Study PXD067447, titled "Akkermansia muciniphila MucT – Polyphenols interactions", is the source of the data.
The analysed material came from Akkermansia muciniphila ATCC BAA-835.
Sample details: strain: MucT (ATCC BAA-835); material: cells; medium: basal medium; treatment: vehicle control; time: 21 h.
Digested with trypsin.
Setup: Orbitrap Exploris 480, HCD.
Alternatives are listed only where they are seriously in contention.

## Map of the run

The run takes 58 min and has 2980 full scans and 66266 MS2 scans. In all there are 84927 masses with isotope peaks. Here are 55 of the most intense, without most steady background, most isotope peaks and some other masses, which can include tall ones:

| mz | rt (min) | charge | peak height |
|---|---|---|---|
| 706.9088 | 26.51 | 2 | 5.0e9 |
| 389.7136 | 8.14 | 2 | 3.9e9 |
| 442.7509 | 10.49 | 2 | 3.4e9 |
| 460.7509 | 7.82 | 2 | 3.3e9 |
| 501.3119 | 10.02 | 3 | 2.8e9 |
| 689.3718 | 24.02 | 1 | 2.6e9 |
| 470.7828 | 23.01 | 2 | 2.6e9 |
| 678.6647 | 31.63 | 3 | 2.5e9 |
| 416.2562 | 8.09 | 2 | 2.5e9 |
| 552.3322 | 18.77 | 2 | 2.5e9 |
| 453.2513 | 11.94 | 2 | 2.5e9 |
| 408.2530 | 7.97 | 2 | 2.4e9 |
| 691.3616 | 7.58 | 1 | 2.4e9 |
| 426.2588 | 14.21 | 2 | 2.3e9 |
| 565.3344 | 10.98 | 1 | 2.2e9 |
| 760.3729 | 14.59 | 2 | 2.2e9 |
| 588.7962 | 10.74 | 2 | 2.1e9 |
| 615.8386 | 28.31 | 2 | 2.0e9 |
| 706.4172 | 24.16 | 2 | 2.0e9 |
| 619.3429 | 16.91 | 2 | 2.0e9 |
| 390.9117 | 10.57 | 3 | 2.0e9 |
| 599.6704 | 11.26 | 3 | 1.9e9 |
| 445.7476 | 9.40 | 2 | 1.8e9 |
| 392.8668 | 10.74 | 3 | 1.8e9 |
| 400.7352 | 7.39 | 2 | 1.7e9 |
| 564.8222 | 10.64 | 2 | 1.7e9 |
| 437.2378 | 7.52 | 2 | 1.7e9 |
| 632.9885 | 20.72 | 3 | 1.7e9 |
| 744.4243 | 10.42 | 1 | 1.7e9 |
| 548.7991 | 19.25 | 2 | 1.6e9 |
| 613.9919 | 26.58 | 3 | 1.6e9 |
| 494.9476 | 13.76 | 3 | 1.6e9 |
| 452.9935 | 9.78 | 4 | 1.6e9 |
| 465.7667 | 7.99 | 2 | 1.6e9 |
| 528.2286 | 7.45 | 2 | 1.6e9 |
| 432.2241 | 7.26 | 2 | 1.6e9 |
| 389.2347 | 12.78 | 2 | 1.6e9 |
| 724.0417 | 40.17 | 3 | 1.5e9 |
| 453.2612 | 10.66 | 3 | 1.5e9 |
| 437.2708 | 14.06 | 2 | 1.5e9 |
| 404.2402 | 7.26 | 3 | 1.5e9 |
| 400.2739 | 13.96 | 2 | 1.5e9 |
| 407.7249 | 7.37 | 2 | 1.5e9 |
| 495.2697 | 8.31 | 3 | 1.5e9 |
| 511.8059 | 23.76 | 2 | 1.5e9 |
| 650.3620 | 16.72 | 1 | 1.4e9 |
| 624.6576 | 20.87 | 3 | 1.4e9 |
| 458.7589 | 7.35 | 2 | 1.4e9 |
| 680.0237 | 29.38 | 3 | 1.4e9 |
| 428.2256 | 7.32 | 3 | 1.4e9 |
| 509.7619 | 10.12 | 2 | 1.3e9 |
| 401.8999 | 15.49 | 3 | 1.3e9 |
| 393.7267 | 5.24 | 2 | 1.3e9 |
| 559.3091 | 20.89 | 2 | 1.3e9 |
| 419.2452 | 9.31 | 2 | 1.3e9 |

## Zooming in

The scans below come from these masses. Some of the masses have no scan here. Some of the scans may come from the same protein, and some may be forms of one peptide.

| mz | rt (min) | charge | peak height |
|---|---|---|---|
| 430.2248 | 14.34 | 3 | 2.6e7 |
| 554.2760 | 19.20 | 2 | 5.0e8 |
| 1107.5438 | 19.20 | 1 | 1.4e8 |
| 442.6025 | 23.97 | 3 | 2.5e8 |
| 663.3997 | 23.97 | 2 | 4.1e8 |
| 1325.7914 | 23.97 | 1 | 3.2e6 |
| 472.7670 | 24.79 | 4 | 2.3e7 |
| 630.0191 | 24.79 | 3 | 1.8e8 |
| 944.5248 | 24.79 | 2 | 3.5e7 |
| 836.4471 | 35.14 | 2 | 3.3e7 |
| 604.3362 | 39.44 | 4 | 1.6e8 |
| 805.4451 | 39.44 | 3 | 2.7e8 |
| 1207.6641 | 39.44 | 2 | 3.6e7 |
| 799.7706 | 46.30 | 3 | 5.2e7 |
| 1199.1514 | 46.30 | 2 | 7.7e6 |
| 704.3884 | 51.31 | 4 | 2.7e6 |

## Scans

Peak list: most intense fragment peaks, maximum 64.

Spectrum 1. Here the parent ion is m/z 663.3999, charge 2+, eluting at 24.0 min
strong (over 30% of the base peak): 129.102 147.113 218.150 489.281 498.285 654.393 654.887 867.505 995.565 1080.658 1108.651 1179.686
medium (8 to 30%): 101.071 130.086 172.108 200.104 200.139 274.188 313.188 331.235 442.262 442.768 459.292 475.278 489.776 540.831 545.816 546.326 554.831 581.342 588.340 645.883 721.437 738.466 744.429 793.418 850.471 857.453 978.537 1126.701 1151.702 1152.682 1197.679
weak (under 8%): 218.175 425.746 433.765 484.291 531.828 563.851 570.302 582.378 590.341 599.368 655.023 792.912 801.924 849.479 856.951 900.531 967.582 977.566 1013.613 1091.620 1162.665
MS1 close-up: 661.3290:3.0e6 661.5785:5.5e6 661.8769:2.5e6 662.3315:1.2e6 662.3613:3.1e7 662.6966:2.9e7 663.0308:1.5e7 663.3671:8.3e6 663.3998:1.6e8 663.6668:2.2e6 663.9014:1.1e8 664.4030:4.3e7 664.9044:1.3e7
Assignments:
101.071,a1
129.102,y1-18
130.086,y1-17
147.113,y1
172.108,a2
200.104,b2
200.139,y2-18
218.150,y2
313.188,b3
331.235,y3
425.746,b8-17^2
442.262,y4-17
459.292,y4
489.281,b9-18^2
489.776,b9-17^2
498.285,b9^2
545.816,b10-18^2
554.831,b10^2
563.851,y10^2
581.342,b11-18^2
582.378,b5
588.340,y5
590.341,b11^2
599.368,y11^2
654.393,precursor-18^2
654.887,precursor-17^2
721.437,b7-17
738.466,b7
744.429,y7
850.471,b8-17
867.505,b8
900.531,y8
977.566,b9-18
978.537,b9-17
995.565,b9
1013.613,y9
1080.658,a10
1091.620,b10-17
1108.651,b10
1126.701,y10
1162.665,b11-17
1179.686,b11
Ranking:
  QALLRGVEQIAK | 99%
From: Chaperonin GroEL (groEL, B2UKV8)

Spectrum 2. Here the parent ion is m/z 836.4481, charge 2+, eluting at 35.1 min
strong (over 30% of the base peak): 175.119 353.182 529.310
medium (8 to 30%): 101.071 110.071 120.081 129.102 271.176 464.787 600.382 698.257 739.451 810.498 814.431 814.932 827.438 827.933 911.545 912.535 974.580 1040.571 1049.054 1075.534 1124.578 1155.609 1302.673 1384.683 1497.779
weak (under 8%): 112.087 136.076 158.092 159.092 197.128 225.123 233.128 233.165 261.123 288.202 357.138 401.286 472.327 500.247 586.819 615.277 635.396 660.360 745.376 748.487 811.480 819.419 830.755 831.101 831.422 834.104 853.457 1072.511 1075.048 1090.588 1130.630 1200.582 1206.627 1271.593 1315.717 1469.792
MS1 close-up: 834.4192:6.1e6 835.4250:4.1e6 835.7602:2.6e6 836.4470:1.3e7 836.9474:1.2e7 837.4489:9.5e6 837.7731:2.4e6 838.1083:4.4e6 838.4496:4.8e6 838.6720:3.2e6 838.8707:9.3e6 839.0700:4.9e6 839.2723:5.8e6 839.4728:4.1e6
Assignments:
101.071,imm Q
112.087,imm R-17
120.081,imm F
158.092,y1-17
175.119,y1
197.128,a2
225.123,b2
271.176,y2-17
288.202,y2
353.182,b3
401.286,y3
464.787,y8^2
472.327,y4
500.247,b4
529.310,y9^2
586.819,y10^2
600.382,y5
615.277,b5
660.360,y11^2
739.451,y6-17
810.498,y7-17
827.438,precursor-18^2
827.933,precursor-17^2
911.545,y8-17
1072.511,b9
1155.609,y10-17
1271.593,b11
1302.673,y11-17
1384.683,b12
1497.779,b13
Ranking:
  [-17.0265]-QIQFDETARQALLR | 99%
From: Chaperonin GroEL (groEL, B2UKV8)

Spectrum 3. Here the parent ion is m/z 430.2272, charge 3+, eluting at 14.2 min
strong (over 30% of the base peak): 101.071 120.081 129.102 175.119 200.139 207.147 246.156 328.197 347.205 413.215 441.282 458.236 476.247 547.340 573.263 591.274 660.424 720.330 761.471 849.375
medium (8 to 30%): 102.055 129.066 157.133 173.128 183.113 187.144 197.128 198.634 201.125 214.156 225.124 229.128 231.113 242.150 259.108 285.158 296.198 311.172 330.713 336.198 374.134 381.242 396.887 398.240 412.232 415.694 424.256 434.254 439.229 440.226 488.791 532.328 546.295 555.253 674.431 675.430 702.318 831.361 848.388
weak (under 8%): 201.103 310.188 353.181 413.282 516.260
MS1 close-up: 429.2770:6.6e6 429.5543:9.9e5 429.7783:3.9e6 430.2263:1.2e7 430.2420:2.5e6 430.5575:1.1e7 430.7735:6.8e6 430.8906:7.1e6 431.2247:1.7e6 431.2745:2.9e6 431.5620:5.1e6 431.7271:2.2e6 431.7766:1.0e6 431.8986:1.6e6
Assignments: no ion series assigned
Ranking: unidentified

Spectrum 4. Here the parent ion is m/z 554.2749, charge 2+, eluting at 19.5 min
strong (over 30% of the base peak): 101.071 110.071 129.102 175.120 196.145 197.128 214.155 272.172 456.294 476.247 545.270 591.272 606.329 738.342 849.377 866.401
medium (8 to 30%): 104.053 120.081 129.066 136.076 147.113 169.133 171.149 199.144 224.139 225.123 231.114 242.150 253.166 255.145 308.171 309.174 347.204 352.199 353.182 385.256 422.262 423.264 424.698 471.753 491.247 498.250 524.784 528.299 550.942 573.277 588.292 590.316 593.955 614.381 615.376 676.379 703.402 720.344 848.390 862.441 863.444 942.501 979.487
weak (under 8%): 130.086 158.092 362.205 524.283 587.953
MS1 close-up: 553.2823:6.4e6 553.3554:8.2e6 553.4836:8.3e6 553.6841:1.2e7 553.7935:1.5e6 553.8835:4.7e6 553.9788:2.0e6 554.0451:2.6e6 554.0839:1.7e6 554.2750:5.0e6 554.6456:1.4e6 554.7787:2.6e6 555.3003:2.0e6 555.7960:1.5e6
Assignments:
101.071,a1
120.081,imm F
158.092,y1-17
175.120,y1
214.155,a2
224.139,b2-18
225.123,b2-17
242.150,b2
347.204,y3
352.199,b3-18
353.182,b3-17
424.698,y7-18^2
476.247,y4
545.270,precursor-18^2
591.272,y5
738.342,y6
848.390,y7-18
849.377,y7-17
866.401,y7
979.487,y8
Ranking:
  QIQFDETAR | 99%
From: Chaperonin GroEL (groEL, B2UKV8)
Apparently also in the isolation window: VVVSKDETVIVEGSAK (3+, m/z 553.98): y1 147.113, b2 199.144, y4 362.205, y5 491.247, y6 590.316, y7 703.402

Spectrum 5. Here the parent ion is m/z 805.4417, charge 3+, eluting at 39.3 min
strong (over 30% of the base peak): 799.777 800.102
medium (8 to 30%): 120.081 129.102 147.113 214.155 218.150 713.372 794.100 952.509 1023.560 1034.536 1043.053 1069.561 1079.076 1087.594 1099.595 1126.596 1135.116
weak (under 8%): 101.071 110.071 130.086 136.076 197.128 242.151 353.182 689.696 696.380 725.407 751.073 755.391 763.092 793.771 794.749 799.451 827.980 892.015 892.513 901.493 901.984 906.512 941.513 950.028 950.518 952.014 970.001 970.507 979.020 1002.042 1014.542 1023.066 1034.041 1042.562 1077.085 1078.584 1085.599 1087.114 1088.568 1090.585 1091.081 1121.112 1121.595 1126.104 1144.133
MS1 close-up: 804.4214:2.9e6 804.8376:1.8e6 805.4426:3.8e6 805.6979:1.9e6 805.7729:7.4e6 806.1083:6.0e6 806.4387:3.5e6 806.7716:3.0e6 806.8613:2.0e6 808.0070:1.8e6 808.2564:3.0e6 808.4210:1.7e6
Relative to scan 1, the neutral mass is about 1088.52 Da heavier. Recurring here: that scan's y1 and y2. Moved by the same mass, divided by the ion's charge: scan 1's b9^2 to 1042.562 (b18^2 here).
Assignments:
101.071,a1
120.081,imm F
129.102,y1-18
130.086,y1-17
147.113,y1
214.155,a2
218.150,y2
242.151,b2
353.182,b3-17
799.451,precursor-18^3
799.777,precursor-17^3
892.015,y16^2
970.001,b17-17^2
970.507,b17-17^2+i
1014.542,y18-17^2
1023.066,y18^2
1034.041,b18-17^2
1042.562,b18^2
1078.584,y19-17^2
1079.076,y19-17^2+i
1090.585,b19-17^2
1091.081,b19-17^2+i
1126.104,b20-17^2
1126.596,b20-17^2+i
1135.116,y20-17^2
Ranking:
  QIQFDETARQALLRGVEQIAK | 90%
From: Chaperonin GroEL (groEL, B2UKV8)

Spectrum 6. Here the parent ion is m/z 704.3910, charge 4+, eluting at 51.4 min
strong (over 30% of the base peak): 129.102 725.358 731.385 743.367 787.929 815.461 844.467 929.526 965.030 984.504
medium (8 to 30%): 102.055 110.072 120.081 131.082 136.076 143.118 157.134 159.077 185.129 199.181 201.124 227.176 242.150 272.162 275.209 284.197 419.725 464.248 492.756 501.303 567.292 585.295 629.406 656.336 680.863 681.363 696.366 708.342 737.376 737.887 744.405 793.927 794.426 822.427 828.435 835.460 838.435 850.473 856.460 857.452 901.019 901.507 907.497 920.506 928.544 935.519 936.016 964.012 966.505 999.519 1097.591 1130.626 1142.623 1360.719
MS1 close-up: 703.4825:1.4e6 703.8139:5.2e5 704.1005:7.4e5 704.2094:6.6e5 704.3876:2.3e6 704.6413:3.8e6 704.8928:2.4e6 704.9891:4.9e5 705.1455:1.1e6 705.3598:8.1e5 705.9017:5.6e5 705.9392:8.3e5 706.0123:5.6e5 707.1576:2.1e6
Assignments:
102.055,imm E
129.102,y1-18
131.082,a2
159.077,b2
242.150,y4-18^2
272.162,b3
275.209,y2
284.197,int GLL
464.248,y12^3
501.303,y4
567.292,b6-18
585.295,b6
629.406,y5
656.336,b7
725.358,b8-18
737.376,y13-18^2
737.887,y13-17^2
743.367,b8
793.927,y14-18^2
794.426,y14-17^2
828.435,y7-17
838.435,b9-18
850.473,y15-18^2
856.460,b9
907.497,y16-17^2
935.519,y17-18^2
936.016,y17-17^2
966.505,b11-18
984.504,b11
1097.591,b12
1142.623,y10-18
Ranking:
  SALQNAASIAGLLLTTECVITDKPEKK | 90%
From: a variant or close relative of Chaperonin GroEL (groEL, B2UKV8)

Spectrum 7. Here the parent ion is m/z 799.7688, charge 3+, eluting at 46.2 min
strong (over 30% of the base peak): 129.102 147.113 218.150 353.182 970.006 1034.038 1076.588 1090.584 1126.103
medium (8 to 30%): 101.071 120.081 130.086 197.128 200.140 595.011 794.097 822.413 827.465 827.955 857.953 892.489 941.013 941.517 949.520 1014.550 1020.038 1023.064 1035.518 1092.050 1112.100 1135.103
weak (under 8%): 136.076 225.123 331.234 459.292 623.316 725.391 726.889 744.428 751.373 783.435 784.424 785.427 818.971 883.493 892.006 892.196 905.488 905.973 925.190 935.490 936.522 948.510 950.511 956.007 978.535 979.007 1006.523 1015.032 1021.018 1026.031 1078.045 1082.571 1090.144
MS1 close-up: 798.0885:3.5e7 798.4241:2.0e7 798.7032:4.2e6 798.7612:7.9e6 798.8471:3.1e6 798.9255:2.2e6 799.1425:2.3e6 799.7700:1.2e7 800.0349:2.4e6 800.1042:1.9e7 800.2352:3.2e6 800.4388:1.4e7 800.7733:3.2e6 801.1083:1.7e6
Relative to scan 5, the neutral mass is about 17.02 Da lighter. Recurring here: that scan's y1, y2, y16^2 and y18^2. Shifted by that mass, divided by the ion's charge: scan 5's b18^2 to 1034.038.
Assignments:
101.071,imm Q
120.081,imm F
129.102,y1-18
130.086,y1-17
147.113,y1
197.128,a2
200.140,y2-18
218.150,y2
225.123,b2
331.234,y3
353.182,b3
459.292,y4
744.428,y7
794.097,precursor-17^3
818.971,y15-17^2
883.493,y8-17
892.006,y16^2
905.488,b16^2
941.013,y17-17^2
941.517,y17-17^2+i
949.520,y17^2
970.006,b17^2
1014.550,y18-17^2
1023.064,y18^2
1034.038,b18^2
1090.584,b19^2
1126.103,b20^2
1135.103,y20-17^2
Ranking:
  [-17.0265]-QIQFDETARQALLRGVEQIAK | 99%
From: Chaperonin GroEL (groEL, B2UKV8)

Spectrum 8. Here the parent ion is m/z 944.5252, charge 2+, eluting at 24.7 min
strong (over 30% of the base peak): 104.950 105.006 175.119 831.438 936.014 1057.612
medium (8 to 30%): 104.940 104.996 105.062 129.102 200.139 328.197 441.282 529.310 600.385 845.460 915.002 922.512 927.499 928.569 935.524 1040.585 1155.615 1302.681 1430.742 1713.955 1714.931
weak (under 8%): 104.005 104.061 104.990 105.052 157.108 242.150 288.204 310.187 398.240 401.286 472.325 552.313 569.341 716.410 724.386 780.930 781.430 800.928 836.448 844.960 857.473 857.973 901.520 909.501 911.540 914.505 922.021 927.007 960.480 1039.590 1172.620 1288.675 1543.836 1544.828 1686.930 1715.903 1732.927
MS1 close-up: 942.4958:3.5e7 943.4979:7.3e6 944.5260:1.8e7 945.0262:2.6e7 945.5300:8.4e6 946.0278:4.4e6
Against scan 2, the neutral mass is about 216.15 Da heavier. Shared peaks include that scan's y1, y2, y3, y4, y5 and y9^2. Moved by the same mass: scan 2's b2 to 441.282 (b4 here), b3 to 569.341 (b5 here), b4 to 716.410 (b6 here), b5 to 831.438 (b7 here), b9 to 1288.675 (b11 here).
Assignments:
157.108,y1-18
175.119,y1
200.139,b2
242.150,int QI
288.204,y2
310.187,b3-18
328.197,b3
401.286,y3
441.282,b4
472.325,y4
529.310,y9^2
552.313,b5-17
569.341,b5
600.385,y5
716.410,b6
724.386,y12^2
780.930,y13^2
781.430,y13^2+i
800.928,b14^2
831.438,b7
836.448,y14-17^2
844.960,y14^2
845.460,y14^2+i
857.473,b15^2
857.973,b15^2+i
911.540,y8-17
928.569,y8
935.524,precursor-18^2
936.014,precursor-17^2
960.480,b8
1040.585,y9-17
1057.612,y9
1155.615,y10-17
1288.675,b11
1302.681,y11-17
1430.742,y12-17
1543.836,y13-17
1544.828,y13-17+i
Ranking:
  AKQIQFDETARQALLR | 99%
From: Chaperonin GroEL (groEL, B2UKV8)

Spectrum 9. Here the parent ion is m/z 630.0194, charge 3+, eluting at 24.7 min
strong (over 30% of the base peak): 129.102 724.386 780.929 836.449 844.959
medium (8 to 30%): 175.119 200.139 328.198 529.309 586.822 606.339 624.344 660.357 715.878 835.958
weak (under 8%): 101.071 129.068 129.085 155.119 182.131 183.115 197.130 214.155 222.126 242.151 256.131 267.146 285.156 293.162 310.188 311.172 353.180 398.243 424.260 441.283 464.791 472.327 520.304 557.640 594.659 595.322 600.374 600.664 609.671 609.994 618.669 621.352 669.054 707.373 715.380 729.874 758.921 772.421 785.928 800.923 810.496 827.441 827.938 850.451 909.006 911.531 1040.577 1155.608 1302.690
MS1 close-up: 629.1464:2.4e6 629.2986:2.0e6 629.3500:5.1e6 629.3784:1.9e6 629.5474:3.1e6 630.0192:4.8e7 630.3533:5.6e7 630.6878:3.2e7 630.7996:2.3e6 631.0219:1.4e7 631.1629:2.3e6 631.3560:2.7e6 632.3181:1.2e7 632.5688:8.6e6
Same neutral mass as scan 8, at another charge and at about the same time. Recurring here: scan 8's b4, b14^2, y1, y4, y9^2, y12^2, y13^2 and y14^2.
Assignments:
101.071,imm Q
175.119,y1
182.131,b2-18
183.115,b2-17
200.139,b2
214.155,int QI-28
242.151,int QI
310.188,b3-18
311.172,b3-17
328.198,b3
424.260,b4-17
441.283,b4
464.791,y8^2
472.327,y4
520.304,y9-18^2
529.309,y9^2
586.822,y10^2
606.339,y15^3
624.344,precursor-17^3
660.357,y11^2
715.380,y12-18^2
715.878,y12-17^2
724.386,y12^2
772.421,y13-17^2
780.929,y13^2
800.923,b14^2
810.496,y7-17
835.958,y14-18^2
836.449,y14-17^2
844.959,y14^2
909.006,y15^2
1040.577,y9-17
1155.608,y10-17
1302.690,y11-17
Ranking:
  AKQIQFDETARQALLR | 99%
From: Chaperonin GroEL (groEL, B2UKV8)

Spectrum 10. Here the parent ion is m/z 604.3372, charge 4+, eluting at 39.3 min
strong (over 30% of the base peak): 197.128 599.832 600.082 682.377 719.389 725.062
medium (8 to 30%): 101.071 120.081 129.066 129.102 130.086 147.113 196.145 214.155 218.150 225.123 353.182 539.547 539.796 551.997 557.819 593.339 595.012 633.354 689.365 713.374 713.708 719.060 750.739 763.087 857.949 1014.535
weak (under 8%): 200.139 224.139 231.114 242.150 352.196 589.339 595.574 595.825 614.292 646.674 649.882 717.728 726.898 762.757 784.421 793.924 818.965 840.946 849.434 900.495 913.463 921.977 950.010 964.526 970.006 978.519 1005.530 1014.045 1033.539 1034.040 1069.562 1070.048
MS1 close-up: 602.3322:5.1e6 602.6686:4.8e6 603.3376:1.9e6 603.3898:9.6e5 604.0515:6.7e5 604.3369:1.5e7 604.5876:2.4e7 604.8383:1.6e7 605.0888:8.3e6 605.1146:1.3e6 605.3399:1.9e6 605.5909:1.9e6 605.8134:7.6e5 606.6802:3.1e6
The same neutral mass as scan 5, at another charge and at about the same time. Shared peaks include that scan's b2, y1 and y2.
Assignments:
101.071,a1
120.081,imm F
129.102,y1-18
130.086,y1-17
147.113,y1
200.139,y2-18
214.155,a2
218.150,y2
224.139,b2-18
225.123,b2-17
242.150,b2
352.196,b3-18
353.182,b3-17
551.997,y15^3
595.012,y16^3
599.832,precursor-18^4
600.082,precursor-17^4
614.292,b5-18
633.354,y17^3
682.377,y18^3
725.062,y19^3
762.757,y20^3
763.087,y20^3+i
970.006,b17-17^2
978.519,b17^2
1033.539,b18-18^2
1034.040,b18-17^2
Ranking:
  QIQFDETARQALLRGVEQIAK | 90%
From: Chaperonin GroEL (groEL, B2UKV8)

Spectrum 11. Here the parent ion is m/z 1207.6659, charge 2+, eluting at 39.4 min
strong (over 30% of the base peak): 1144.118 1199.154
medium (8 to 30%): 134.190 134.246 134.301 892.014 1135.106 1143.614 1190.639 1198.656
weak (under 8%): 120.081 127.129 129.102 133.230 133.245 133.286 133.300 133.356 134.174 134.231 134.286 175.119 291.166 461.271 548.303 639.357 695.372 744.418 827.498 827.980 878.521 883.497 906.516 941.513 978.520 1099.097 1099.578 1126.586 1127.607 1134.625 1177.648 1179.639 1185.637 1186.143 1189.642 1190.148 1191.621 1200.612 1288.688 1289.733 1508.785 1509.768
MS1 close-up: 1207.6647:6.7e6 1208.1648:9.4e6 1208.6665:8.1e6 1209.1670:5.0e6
Compared with scan 7, the neutral mass is about 17.03 Da heavier. The peaks in common include scan 7's y7 and y16^2. Moved by the same mass, divided by the ion's charge: that scan's b17^2 to 978.520, b19^2 to 1099.097, b20^2 to 1134.625.
Assignments:
120.081,imm F
129.102,y1-18
744.418,y7
827.498,y15^2
883.497,y8-17
892.014,y16^2
978.520,b17^2
1099.097,b19^2
1134.625,b20^2
1135.106,y20-17^2
1143.614,y20^2
1144.118,y20^2+i
1198.656,precursor-18^2
1199.154,precursor-17^2
Ranking:
  QIQFDETARQALLRGVEQIAK | 90%
From: Chaperonin GroEL (groEL, B2UKV8)

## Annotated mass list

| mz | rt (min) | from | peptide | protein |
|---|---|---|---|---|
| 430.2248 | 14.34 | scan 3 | unknown | - |
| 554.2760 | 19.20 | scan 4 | QIQFDETAR | groEL |
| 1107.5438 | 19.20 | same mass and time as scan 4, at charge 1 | QIQFDETAR | groEL |
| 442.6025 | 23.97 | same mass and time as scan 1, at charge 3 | QALLRGVEQIAK | groEL |
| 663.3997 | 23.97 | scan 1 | QALLRGVEQIAK | groEL |
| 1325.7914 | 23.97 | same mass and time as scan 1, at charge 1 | QALLRGVEQIAK | groEL |
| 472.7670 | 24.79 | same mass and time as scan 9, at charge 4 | AKQIQFDETARQALLR | groEL |
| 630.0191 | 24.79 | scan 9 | AKQIQFDETARQALLR | groEL |
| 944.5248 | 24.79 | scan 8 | AKQIQFDETARQALLR | groEL |
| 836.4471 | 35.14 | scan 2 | [-17.0265]-QIQFDETARQALLR | groEL |
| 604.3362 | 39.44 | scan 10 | QIQFDETARQALLRGVEQIAK | groEL |
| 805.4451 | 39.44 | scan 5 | QIQFDETARQALLRGVEQIAK | groEL |
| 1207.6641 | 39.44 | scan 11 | QIQFDETARQALLRGVEQIAK | groEL |
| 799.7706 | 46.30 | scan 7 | [-17.0265]-QIQFDETARQALLRGVEQIAK | groEL |
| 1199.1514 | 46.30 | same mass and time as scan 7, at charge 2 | [-17.0265]-QIQFDETARQALLRGVEQIAK | groEL |
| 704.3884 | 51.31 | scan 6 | SALQNAASIAGLLLTTECVITDKPEKK | a variant or close relative of groEL |

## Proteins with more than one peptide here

- Scans 1, 2, 4, 5, 6, 7, 8, 9, 10 and 11: 6 peptides of Chaperonin GroEL (groEL, B2UKV8) or of its close relatives.